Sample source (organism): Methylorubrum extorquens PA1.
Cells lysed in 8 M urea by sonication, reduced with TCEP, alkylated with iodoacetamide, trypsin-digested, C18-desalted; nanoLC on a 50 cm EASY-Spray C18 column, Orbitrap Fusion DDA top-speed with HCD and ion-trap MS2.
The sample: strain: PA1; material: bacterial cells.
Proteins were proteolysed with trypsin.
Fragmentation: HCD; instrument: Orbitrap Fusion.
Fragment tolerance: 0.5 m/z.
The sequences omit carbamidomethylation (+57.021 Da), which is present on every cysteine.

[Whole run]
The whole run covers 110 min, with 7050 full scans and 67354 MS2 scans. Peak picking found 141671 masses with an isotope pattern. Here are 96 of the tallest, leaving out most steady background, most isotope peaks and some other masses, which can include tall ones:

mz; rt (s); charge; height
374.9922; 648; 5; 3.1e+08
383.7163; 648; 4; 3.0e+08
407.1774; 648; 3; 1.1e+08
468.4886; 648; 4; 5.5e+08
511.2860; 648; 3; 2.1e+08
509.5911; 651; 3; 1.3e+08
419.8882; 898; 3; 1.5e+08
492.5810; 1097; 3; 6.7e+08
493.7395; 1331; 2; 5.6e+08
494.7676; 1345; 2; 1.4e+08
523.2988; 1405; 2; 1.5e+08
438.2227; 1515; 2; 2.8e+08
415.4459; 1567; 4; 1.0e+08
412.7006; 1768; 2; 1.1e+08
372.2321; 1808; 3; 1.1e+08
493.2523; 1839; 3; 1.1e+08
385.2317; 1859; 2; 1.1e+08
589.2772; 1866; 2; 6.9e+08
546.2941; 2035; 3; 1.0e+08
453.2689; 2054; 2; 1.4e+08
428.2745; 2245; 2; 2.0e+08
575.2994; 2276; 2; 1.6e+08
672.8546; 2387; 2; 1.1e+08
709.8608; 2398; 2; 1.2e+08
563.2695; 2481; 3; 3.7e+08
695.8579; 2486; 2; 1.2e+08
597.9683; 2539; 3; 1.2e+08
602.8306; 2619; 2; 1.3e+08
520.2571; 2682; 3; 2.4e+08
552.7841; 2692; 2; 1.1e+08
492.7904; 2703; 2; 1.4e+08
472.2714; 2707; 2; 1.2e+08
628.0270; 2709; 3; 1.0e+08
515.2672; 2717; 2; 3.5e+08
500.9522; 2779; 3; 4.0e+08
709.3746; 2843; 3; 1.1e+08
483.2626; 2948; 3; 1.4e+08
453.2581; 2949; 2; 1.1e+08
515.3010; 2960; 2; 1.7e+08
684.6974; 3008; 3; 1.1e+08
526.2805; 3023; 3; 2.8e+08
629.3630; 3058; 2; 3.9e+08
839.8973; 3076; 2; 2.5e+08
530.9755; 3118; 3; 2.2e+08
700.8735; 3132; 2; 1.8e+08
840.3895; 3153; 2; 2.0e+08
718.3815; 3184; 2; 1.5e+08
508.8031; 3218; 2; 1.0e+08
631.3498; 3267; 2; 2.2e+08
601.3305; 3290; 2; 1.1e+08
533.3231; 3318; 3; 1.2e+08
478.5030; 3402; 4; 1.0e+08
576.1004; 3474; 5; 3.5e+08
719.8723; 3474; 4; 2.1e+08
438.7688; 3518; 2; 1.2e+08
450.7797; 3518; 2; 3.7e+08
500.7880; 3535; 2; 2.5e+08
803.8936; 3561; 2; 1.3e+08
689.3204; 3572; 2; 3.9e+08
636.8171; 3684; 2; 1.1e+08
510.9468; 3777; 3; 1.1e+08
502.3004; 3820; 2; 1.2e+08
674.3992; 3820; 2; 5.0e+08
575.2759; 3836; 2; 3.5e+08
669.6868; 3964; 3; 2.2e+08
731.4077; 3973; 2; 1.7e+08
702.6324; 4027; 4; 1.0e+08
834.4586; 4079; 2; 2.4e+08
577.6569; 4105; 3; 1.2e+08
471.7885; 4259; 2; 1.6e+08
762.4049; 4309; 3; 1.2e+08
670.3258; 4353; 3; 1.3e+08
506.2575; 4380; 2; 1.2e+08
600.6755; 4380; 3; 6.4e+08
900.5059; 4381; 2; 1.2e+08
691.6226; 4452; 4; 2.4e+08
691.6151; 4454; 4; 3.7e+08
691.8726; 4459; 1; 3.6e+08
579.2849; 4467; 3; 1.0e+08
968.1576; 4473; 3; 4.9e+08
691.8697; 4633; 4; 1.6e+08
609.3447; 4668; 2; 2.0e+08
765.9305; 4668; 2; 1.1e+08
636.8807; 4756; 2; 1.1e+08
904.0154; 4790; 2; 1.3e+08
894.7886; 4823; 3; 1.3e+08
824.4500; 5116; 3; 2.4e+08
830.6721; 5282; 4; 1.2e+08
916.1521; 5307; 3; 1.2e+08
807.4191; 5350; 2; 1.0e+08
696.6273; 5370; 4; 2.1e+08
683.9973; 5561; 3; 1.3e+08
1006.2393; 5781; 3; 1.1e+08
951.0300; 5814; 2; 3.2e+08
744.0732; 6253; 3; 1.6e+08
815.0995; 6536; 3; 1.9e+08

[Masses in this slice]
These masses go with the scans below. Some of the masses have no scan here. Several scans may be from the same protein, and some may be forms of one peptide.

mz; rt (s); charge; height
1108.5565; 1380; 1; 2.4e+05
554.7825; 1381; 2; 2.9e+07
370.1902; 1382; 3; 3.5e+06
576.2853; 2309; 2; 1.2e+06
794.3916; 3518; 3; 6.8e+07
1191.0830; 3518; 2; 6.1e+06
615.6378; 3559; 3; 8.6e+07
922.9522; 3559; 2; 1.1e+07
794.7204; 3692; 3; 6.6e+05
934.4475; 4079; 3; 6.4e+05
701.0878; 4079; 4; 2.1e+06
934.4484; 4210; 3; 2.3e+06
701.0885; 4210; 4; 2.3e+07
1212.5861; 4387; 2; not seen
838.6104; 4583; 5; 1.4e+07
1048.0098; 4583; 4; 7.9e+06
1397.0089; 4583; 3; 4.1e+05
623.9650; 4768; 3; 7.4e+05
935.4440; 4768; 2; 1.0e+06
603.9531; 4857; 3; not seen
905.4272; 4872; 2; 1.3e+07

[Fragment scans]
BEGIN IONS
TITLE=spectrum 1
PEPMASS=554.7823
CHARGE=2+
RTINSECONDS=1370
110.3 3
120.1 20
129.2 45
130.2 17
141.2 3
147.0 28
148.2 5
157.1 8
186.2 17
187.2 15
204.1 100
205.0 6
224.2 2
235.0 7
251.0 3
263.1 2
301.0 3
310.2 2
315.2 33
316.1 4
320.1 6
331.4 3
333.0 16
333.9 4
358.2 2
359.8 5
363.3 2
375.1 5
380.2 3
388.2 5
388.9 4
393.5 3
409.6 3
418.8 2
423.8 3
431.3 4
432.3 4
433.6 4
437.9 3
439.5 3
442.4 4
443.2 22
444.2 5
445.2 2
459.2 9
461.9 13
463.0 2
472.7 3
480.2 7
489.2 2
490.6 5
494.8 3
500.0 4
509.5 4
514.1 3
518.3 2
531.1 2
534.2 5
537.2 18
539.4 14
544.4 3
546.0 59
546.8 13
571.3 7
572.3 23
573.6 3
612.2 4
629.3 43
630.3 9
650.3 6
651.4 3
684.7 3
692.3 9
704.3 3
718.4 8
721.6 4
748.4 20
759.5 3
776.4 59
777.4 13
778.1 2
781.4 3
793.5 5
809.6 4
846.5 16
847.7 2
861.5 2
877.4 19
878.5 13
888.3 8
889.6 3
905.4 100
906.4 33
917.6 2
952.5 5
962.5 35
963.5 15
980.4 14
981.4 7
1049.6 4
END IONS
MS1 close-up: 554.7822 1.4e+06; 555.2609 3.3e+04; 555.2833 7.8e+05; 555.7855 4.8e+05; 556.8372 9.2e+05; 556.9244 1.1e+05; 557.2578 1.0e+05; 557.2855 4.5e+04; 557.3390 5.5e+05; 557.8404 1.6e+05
Hits:
- RCAALGFEGK (prob. 99%)
Source protein: CoA ester lyase (mclA, P71503, Methylorubrum extorquens)
Peak annotations: 147.0 = y1; 204.1 = y2; 333.0 = y3; 480.2 = y4; 537.2 = y5; 650.3 = y6; 952.5 = y9; 388.2 = b3; 459.2 = b4; 572.3 = b5; 629.3 = b6; 776.4 = b7; 905.4 = b8; 962.5 = b9; 612.2 = b6-NH3; 888.3 = b8-NH3; 129.2 = a1; 877.4 = a8; 315.2 = b6++ or y3-H2O; 546.0 = prec-H2O++; 120.1 = imm(F); 630.3 = b6 13C; 651.4 = y6 13C; 777.4 = b7 13C; 906.4 = b8 13C; 963.5 = b9 13C

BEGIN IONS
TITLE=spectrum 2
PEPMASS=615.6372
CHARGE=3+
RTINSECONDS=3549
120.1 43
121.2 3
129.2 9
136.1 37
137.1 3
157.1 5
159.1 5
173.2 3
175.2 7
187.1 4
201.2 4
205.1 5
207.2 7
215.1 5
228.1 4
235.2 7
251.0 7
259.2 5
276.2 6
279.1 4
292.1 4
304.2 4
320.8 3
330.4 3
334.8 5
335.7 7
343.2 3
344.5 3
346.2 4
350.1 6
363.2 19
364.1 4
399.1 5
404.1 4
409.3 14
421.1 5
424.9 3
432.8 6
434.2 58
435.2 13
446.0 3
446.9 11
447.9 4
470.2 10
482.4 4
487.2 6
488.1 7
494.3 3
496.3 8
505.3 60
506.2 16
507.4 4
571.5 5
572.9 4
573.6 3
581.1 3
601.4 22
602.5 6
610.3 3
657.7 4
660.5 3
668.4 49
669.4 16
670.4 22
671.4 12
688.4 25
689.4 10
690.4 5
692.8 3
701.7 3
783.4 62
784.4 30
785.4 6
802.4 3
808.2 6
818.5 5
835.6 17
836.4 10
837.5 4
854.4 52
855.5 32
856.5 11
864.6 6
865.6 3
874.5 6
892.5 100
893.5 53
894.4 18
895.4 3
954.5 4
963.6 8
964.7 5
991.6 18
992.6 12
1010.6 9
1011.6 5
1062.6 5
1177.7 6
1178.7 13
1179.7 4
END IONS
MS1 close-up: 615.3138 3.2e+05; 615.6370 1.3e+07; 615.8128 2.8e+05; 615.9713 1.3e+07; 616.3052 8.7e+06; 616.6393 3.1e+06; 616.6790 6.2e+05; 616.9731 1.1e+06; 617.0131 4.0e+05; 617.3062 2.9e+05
Hits:
- RLEAMSFGVADYAASTR (prob. 99%)
Source protein: CoA ester lyase (mclA, P71503, Methylorubrum extorquens)
Peak annotations: 175.2 = y1; 276.2 = y2; 363.2 = y3; 434.2 = y4; 505.3 = y5; 668.4 = y6; 783.4 = y7; 854.4 = y8; 1010.6 = y10; 470.2 = b4; 601.4 = b5; 835.6 = b7; 892.5 = b8; 446.9 = b8++; 991.6 = b9; 496.3 = b9++; 1062.6 = b10; 1177.7 = b11; 259.2 = y2-NH3; 346.2 = y3-NH3; 670.4 = b6-H2O; 818.5 = b7-NH3; 129.2 = a1; 688.4 = b6 or y13++; 120.1 = imm(F); 136.1 = imm(Y); 364.1 = y3 13C; 435.2 = y4 13C; 506.2 = y5 13C; 602.5 = b5 13C; 669.4 = y6 13C; 784.4 = y7 13C; 836.4 = b7 13C; 855.5 = y8 13C; 893.5 = b8 13C; 992.6 = b9 13C; 1011.6 = y10 13C

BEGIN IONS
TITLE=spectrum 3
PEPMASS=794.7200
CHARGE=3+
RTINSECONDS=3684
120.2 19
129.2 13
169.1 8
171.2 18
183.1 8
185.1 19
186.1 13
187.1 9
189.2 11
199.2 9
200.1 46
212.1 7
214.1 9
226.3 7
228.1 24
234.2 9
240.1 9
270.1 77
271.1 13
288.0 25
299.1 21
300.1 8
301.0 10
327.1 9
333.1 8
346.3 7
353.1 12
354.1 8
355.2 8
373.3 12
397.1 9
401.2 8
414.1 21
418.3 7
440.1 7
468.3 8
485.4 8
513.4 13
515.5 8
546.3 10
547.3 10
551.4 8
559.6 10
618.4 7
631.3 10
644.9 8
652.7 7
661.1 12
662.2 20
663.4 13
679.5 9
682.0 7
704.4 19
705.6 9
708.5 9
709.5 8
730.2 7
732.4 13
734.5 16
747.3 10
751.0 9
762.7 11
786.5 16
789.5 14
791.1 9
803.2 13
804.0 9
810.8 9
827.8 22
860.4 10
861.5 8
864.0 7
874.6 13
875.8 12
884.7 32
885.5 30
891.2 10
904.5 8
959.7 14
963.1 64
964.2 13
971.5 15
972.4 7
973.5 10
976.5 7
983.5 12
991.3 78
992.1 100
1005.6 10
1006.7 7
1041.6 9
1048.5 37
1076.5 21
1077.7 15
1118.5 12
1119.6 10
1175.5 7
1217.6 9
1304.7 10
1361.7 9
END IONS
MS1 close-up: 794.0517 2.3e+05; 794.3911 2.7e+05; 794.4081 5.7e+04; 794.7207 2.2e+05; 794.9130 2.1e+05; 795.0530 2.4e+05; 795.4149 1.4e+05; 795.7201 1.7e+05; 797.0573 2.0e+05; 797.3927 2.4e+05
Hits:
- STVIGGVN(+0.98)ADYSVLTDKDEAGNR (prob. 90%)
Source protein: CoA ester lyase (mclA, P71503, Methylorubrum extorquens)
Peak annotations: 346.3 = y3; 546.3 = y5; 789.5 = y7; 904.5 = y8; 1005.6 = y9; 1118.5 = y10; 1217.6 = y11; 1304.7 = y12; 652.7 = y12++; 734.5 = y13++; 827.8 = y15++; 884.7 = y16++; 963.1 = y18++; 991.3 = y19++; 1048.5 = y20++; 189.2 = b2; 288.0 = b3; 401.2 = b4; 515.5 = b6; 983.5 = b19++; 270.1 = b3-H2O; 440.1 = b5-H2O; 1006.7 = y9 13C; 1119.6 = y10 13C

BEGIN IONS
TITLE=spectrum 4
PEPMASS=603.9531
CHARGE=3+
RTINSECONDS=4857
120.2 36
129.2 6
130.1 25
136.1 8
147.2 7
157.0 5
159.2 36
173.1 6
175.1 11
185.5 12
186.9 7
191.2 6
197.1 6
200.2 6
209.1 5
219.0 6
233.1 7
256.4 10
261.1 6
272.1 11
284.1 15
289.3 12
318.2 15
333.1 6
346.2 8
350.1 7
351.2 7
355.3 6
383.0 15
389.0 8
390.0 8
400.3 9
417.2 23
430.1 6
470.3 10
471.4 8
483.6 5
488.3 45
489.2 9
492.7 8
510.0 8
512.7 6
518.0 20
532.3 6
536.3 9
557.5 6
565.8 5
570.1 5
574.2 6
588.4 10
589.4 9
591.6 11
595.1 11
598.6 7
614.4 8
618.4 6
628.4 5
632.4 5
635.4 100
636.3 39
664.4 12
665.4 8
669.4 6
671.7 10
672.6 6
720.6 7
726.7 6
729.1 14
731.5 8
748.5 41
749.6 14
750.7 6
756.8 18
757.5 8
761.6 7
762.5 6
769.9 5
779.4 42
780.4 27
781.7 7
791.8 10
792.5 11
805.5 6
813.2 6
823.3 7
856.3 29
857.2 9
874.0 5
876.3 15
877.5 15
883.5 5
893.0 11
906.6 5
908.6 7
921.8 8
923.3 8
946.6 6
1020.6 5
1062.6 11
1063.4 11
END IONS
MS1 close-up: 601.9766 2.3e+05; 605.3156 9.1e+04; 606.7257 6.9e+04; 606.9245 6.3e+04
Hits:
- (-17.03)-QTHWQDPWLFAQNR (prob. 99%)
Source protein: CoA ester lyase (mclA, P71503, Methylorubrum extorquens)
Peak annotations: 175.1 = y1; 289.3 = y2; 417.2 = y3; 209.1 = y3++; 488.3 = y4; 635.4 = y5; 318.2 = y5++; 748.5 = y6; 350.1 = b3; 536.3 = b4; 664.4 = b5; 779.4 = b6; 876.3 = b7; 588.4 = b9++; 272.1 = y2-NH3; 470.3 = y4-H2O; 120.2 = imm(F); 159.2 = imm(W); 489.2 = y4 13C; 636.3 = y5 13C; 749.6 = y6 13C; 780.4 = b6 13C

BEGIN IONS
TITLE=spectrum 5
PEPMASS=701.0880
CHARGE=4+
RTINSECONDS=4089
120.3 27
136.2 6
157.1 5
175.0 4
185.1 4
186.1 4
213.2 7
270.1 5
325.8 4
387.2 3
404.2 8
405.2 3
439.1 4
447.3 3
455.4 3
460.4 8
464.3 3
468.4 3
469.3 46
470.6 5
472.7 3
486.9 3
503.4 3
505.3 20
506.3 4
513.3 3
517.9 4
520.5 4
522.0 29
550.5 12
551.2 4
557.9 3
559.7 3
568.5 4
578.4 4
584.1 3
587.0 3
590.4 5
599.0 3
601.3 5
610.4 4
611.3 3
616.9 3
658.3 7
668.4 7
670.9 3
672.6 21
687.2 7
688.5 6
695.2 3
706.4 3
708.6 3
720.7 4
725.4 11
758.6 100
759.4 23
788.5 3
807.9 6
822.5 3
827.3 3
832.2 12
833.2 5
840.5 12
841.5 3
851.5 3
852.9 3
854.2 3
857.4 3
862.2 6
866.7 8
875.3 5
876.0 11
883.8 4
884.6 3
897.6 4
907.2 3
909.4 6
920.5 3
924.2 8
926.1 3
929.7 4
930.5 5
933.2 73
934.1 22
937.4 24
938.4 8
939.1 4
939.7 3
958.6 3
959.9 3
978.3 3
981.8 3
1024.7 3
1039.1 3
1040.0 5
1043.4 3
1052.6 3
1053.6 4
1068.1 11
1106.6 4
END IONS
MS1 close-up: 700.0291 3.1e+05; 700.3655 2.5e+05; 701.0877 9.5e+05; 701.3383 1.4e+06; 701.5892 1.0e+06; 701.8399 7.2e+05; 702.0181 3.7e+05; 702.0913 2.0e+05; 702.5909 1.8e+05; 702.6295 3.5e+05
Hits:
- RAYGLRPIDGPFGDFSDPDGYTSAAR (prob. 99%)
Source protein: CoA ester lyase (mclA, P71503, Methylorubrum extorquens)
Peak annotations: 404.2 = y4; 505.3 = y5; 668.4 = y6; 725.4 = y7; 840.5 = y8; 937.4 = y9; 469.3 = y9++; 1052.6 = y10; 522.0 = b9++; 550.5 = b10++; 672.6 = b12++; 758.6 = b14++; 832.2 = b15++; 933.2 = b17++; 920.5 = y9-NH3; 120.3 = imm(F); 136.2 = imm(Y); 506.3 = y5 13C; 841.5 = y8 13C; 938.4 = y9 13C

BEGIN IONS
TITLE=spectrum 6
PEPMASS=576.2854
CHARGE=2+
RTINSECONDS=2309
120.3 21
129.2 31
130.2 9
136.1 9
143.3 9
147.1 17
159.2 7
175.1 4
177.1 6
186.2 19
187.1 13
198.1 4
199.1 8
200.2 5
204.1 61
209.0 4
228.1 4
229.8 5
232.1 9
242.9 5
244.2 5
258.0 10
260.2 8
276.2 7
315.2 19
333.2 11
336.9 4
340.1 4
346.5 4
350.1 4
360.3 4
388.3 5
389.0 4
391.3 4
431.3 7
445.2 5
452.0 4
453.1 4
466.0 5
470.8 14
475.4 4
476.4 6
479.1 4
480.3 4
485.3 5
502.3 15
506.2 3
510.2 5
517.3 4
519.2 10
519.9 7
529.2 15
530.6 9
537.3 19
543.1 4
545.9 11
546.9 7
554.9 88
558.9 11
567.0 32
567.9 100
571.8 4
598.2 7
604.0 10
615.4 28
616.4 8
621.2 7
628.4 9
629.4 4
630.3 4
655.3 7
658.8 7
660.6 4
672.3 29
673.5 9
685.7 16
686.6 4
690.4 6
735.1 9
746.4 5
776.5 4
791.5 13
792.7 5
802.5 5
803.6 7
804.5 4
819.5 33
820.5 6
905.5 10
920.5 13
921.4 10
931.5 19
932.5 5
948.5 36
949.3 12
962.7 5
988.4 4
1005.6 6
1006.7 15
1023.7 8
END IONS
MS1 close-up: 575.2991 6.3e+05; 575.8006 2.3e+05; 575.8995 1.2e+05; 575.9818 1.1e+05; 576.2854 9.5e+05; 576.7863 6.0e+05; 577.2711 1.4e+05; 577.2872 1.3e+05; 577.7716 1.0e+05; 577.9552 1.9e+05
Relative to scan 1, this peptide measures about 43.01 Da heavier. Recurring here: that scan's y1, y2, y3, y4 and y5. Shifted by that mass: scan 1's b3 to 431.3, b4 to 502.3, b5 to 615.4, b6 to 672.3, b7 to 819.5.
Hits:
- (+43.01)-RCAALGFEGK (prob. 75%)
Source protein: CoA ester lyase (mclA, P71503, Methylorubrum extorquens), if the peptide is right
Peak annotations: 147.1 = y1; 204.1 = y2; 333.2 = y3; 480.3 = y4; 537.3 = y5; 360.3 = b2; 431.3 = b3; 502.3 = b4; 615.4 = b5; 672.3 = b6; 819.5 = b7; 948.5 = b8; 1005.6 = b9; 129.2 = y1-H2O; 186.2 = y2-H2O; 315.2 = y3-H2O; 485.3 = b4-NH3; 655.3 = b6-NH3; 802.5 = b7-NH3; 931.5 = b8-NH3; 988.4 = b9-NH3; 567.0 = prec-H2O++; 616.4 = b5 13C; 673.5 = b6 13C; 820.5 = b7 13C; 932.5 = b8-NH3 13C

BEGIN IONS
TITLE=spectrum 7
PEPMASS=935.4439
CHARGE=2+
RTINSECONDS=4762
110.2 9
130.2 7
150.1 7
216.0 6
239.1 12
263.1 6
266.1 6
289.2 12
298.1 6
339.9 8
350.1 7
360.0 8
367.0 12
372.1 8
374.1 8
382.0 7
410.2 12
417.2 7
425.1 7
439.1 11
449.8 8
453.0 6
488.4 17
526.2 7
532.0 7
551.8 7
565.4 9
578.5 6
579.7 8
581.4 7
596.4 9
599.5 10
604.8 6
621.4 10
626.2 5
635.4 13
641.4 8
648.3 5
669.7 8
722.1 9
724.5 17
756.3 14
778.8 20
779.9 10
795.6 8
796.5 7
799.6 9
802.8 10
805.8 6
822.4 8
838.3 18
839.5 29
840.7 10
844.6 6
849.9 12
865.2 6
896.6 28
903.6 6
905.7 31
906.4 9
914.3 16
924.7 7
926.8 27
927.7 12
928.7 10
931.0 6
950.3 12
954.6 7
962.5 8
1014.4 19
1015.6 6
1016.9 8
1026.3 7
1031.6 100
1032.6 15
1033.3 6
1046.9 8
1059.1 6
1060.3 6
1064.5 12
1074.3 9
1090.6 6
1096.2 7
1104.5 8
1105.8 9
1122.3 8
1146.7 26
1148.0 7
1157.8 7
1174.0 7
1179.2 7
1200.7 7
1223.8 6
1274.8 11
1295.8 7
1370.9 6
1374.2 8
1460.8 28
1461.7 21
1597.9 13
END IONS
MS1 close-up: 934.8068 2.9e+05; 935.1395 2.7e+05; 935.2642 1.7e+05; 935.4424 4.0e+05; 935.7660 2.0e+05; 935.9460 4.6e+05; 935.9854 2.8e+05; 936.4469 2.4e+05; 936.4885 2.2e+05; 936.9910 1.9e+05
Compared with scan 4, the neutral mass is about 60.04 Da heavier. Shared peaks include scan 4's y2, y3, y4 and y5. Shifted by that mass: that scan's b3 to 410.2, b4 to 596.4, b5 to 724.5, b6 to 839.5.
Hits:
- (+43.01)-QTHWQDPWLFAQNR (prob. 90%)
Source protein: CoA ester lyase (mclA, P71503, Methylorubrum extorquens)
Peak annotations: 289.2 = y2; 417.2 = y3; 488.4 = y4; 635.4 = y5; 1031.6 = y8; 1146.7 = y9; 1274.8 = y10; 1460.8 = y11; 1597.9 = y12; 799.6 = y12++; 849.9 = y13++; 410.2 = b3; 596.4 = b4; 724.5 = b5; 839.5 = b6; 1122.3 = b8; 722.1 = y11-H2O++; 578.5 = b4-H2O; 822.4 = b6-NH3; 1104.5 = b8-H2O; 926.8 = prec-H2O++; 110.2 = imm(H); 840.7 = b6 13C; 1032.6 = y8 13C; 1461.7 = y11 13C

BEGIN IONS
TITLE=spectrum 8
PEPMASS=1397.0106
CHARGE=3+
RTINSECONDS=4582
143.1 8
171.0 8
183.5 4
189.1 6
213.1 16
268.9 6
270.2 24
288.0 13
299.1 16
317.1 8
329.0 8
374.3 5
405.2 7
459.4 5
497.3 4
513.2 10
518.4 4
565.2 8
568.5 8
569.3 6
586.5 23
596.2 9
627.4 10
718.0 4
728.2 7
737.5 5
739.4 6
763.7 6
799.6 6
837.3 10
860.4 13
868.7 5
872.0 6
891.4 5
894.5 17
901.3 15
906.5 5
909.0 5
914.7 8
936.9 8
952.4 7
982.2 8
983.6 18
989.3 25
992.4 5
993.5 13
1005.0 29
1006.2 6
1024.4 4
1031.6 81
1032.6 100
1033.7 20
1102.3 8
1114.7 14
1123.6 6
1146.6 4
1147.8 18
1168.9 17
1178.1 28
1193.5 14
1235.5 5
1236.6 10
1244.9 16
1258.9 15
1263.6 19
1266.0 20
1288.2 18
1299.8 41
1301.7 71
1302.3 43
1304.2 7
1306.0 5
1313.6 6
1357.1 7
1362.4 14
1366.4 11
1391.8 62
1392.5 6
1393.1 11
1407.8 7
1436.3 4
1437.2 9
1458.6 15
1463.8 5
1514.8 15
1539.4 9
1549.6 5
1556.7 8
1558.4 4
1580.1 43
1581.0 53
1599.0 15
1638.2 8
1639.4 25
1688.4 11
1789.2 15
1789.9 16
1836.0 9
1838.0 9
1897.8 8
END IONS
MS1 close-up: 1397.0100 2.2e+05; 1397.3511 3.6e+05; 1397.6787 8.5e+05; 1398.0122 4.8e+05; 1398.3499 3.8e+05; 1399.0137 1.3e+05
Relative to scan 3, the neutral mass is about 1806.87 Da heavier. Shared peaks include scan 3's b2 and b3. Shifted by that mass, divided by the ion's charge: scan 3's y13++ to 1638.2 (y27++ here).
Hits:
- STVIGGVNADYSVLTDKDEAGNRQTHWQDPWLFAQNR (prob. 90%)
Source protein: CoA ester lyase (mclA, P71503, Methylorubrum extorquens)
Peak annotations: 1031.6 = y8; 1463.8 = y24++; 1556.7 = y26++; 1638.2 = y27++; 1838.0 = y31++; 1244.9 = y32+++; 1301.7 = y34+++; 189.1 = b2; 288.0 = b3; 728.2 = b8; 1263.6 = b13; 1836.0 = b18; 1458.6 = b27++; 1580.1 = b29++; 171.0 = b2-H2O; 270.2 = b3-H2O; 497.3 = b6-H2O

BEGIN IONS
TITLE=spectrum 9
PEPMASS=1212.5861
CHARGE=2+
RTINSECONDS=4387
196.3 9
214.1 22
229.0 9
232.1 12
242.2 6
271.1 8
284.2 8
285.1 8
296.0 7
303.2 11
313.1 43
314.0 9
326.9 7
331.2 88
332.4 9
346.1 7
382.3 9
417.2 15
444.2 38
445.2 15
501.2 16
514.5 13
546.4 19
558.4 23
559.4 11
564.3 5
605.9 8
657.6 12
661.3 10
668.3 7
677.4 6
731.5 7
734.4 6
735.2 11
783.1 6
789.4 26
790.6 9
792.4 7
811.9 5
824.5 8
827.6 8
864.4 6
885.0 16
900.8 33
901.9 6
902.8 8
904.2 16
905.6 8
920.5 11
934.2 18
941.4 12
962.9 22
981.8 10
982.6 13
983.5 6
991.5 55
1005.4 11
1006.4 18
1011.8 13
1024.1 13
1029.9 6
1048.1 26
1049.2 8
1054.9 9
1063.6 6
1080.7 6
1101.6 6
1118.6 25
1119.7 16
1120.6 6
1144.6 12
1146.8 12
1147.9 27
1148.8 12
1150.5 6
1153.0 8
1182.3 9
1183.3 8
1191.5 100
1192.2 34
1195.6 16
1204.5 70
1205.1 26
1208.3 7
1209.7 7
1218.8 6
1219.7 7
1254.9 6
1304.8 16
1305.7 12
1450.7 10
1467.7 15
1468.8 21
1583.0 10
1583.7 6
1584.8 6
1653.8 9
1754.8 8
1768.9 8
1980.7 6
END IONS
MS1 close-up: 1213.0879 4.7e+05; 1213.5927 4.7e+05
Compared with scan 3, the neutral mass is about 42.02 Da heavier. Shared peaks include scan 3's y5, y7, y8, y9, y10, y12, y13++ and y15++.
Hits:
- (+43.01)-STVIGGVNADYSVLTDKDEAGNR (prob. 90%)
Source protein: CoA ester lyase (mclA, P71503, Methylorubrum extorquens)
Peak annotations: 346.1 = y3; 417.2 = y4; 546.4 = y5; 661.3 = y6; 789.4 = y7; 904.2 = y8; 1005.4 = y9; 1118.6 = y10; 1304.8 = y12; 1467.7 = y13; 734.4 = y13++; 1583.0 = y14; 1653.8 = y15; 827.6 = y15++; 934.2 = y17++; 1147.9 = y22++; 232.1 = b2; 331.2 = b3; 444.2 = b4; 501.2 = b5; 558.4 = b6; 657.6 = b7; 271.1 = y2-H2O; 1101.6 = y10-NH3; 1450.7 = y13-NH3; 783.1 = y14-H2O++; 214.1 = b2-H2O; 313.1 = b3-H2O; 824.5 = b9-H2O; 303.2 = a3; 1204.5 = prec-NH3++; 445.2 = b4 13C; 559.4 = b6 13C; 790.6 = y7 13C; 1119.7 = y10 13C; 1305.7 = y12 13C

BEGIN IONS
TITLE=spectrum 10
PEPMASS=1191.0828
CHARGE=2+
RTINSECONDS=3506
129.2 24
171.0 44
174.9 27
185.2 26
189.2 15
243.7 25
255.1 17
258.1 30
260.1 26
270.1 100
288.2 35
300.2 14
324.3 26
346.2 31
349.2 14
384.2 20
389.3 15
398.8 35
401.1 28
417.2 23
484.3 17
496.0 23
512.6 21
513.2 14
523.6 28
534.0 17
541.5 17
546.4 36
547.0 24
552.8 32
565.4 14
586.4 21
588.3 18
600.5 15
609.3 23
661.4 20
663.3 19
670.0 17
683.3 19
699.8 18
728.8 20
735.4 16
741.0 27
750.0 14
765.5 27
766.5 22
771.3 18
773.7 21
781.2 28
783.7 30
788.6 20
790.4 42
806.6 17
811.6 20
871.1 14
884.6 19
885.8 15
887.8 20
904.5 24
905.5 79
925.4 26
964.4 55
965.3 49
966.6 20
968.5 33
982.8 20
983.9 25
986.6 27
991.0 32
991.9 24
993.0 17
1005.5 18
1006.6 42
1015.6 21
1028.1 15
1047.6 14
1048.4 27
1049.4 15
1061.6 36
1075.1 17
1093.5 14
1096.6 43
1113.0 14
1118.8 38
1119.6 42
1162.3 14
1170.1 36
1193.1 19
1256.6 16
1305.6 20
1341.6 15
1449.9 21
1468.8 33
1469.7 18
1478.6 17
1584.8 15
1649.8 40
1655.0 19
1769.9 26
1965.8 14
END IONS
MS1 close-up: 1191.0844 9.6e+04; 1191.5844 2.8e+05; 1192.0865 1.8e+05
Compared with scan 3, the neutral mass is about 0.99 Da lighter. The peaks in common include scan 3's b4, y3, y5, y8, y9, y10, y16++ and y19++.
Hits:
- STVIGGVNADYSVLTDKDEAGNR (prob. 99%)
Source protein: CoA ester lyase (mclA, P71503, Methylorubrum extorquens)
Peak annotations: 346.2 = y3; 417.2 = y4; 546.4 = y5; 661.4 = y6; 904.5 = y8; 1005.5 = y9; 1118.8 = y10; 609.3 = y11++; 884.6 = y16++; 991.0 = y19++; 189.2 = b2; 288.2 = b3; 401.1 = b4; 171.0 = b2-H2O; 270.1 = b3-H2O; 260.1 = a3; 586.4 = a7

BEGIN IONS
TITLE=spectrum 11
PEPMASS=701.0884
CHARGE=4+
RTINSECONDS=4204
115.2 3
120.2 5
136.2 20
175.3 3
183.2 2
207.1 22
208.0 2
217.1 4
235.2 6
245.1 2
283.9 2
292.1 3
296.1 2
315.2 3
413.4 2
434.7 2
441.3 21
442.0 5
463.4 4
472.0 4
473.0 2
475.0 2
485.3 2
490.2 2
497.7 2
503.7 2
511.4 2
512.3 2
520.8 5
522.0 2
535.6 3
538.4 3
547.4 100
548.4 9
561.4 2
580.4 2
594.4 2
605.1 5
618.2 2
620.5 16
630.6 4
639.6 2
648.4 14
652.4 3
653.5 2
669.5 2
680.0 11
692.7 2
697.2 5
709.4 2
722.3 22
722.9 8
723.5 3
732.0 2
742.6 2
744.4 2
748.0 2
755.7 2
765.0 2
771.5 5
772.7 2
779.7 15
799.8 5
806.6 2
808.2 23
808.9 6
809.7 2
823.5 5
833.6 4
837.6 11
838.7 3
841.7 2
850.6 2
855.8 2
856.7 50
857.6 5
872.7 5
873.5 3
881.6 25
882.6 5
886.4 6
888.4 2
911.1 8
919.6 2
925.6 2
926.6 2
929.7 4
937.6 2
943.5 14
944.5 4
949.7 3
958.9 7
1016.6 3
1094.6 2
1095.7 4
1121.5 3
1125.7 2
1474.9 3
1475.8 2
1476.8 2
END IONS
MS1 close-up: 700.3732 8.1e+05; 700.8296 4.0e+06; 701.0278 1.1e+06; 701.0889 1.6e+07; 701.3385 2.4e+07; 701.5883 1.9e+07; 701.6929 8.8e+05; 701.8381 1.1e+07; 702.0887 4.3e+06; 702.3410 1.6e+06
Hits:
- AYGLRPIDGPFGDFSDPDGYTSAARR (prob. 99%)
Source protein: CoA ester lyase (mclA, P71503, Methylorubrum extorquens)
Peak annotations: 175.3 = y1; 441.3 = y8++; 547.4 = y10++; 648.4 = y12++; 722.3 = y13++; 779.7 = y14++; 808.2 = y15++; 620.5 = y17+++; 837.6 = y23+++; 856.7 = y24+++; 235.2 = b2; 292.1 = b3; 561.4 = b5; 771.5 = b7; 886.4 = b8; 943.5 = b9; 594.4 = b11++; 217.1 = b2-H2O; 207.1 = a2; 881.6 = y8 or y16++; 120.2 = imm(F); 136.2 = imm(Y); 772.7 = b7 13C; 944.5 = b9 13C

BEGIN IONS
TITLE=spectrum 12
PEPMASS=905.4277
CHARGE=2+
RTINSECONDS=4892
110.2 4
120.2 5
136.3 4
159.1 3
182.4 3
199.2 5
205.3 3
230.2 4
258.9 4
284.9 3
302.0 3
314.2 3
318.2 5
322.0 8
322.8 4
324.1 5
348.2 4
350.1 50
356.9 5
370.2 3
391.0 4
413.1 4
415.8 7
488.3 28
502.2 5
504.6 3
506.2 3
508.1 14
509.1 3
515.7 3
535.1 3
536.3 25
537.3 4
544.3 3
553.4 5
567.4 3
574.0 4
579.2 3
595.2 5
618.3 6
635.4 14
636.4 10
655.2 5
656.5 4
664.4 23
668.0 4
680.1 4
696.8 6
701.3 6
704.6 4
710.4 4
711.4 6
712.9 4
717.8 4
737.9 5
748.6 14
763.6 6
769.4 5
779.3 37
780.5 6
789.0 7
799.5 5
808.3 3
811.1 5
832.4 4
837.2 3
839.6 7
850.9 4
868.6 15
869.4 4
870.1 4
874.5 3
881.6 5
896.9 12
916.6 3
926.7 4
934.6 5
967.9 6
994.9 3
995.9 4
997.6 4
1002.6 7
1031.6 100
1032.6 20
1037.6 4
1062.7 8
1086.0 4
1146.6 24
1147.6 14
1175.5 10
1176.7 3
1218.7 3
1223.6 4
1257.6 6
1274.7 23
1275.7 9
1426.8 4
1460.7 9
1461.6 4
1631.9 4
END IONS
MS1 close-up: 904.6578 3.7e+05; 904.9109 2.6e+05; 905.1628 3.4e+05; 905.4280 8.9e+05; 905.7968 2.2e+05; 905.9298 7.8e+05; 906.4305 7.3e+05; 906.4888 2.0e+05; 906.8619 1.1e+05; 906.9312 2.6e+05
Same neutral mass as scan 4, at another charge. The peaks in common include scan 4's b3, b4, b5, b6, y4, y5 and y6.
Hits:
- (-17.03)-QTHWQDPWLFAQNR (prob. 99%)
Source protein: CoA ester lyase (mclA, P71503, Methylorubrum extorquens)
Peak annotations: 488.3 = y4; 635.4 = y5; 748.6 = y6; 934.6 = y7; 1031.6 = y8; 1146.6 = y9; 1274.7 = y10; 1460.7 = y11; 799.5 = y12++; 350.1 = b3; 536.3 = b4; 664.4 = b5; 779.3 = b6; 1175.5 = b9; 618.3 = y5-NH3; 1257.6 = y10-NH3; 110.2 = imm(H); 120.2 = imm(F); 159.1 = imm(W); 537.3 = b4 13C; 780.5 = b6 13C; 1032.6 = y8 13C; 1147.6 = y9 13C; 1275.7 = y10 13C; 1461.6 = y11 13C

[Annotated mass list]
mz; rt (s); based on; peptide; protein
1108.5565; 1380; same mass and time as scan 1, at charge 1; RCAALGFEGK; mclA
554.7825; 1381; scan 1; RCAALGFEGK; mclA
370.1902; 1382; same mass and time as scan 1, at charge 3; RCAALGFEGK; mclA
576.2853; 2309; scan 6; (+43.01)-RCAALGFEGK (uncertain); mclA, if the peptide is right
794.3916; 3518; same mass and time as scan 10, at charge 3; STVIGGVNADYSVLTDKDEAGNR; mclA
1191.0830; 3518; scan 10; STVIGGVNADYSVLTDKDEAGNR; mclA
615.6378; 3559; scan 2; RLEAMSFGVADYAASTR; mclA
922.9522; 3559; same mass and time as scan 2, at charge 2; RLEAMSFGVADYAASTR; mclA
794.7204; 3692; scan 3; STVIGGVN(+0.98)ADYSVLTDKDEAGNR; mclA
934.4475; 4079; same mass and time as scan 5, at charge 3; RAYGLRPIDGPFGDFSDPDGYTSAAR; mclA
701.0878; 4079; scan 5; RAYGLRPIDGPFGDFSDPDGYTSAAR; mclA
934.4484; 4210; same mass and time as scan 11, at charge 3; AYGLRPIDGPFGDFSDPDGYTSAARR; mclA
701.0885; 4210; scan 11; AYGLRPIDGPFGDFSDPDGYTSAARR; mclA
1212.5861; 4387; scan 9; (+43.01)-STVIGGVNADYSVLTDKDEAGNR; mclA
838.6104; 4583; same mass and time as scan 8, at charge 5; STVIGGVNADYSVLTDKDEAGNRQTHWQDPWLFAQNR; mclA
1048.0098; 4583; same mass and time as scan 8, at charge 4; STVIGGVNADYSVLTDKDEAGNRQTHWQDPWLFAQNR; mclA
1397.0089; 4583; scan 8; STVIGGVNADYSVLTDKDEAGNRQTHWQDPWLFAQNR; mclA
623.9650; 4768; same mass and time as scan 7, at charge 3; (+43.01)-QTHWQDPWLFAQNR; mclA
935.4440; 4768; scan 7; (+43.01)-QTHWQDPWLFAQNR; mclA
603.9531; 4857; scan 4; (-17.03)-QTHWQDPWLFAQNR; mclA
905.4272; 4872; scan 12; (-17.03)-QTHWQDPWLFAQNR; mclA

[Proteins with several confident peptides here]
- Scans 1, 2, 3, 4, 5, 7, 8, 9, 10, 11 and 12: 7 peptides of CoA ester lyase (mclA, P71503, Methylorubrum extorquens). These scans cover residues 157-173, 176-212 and 218-253 of its 324 residues. Scan 6 may belong here too.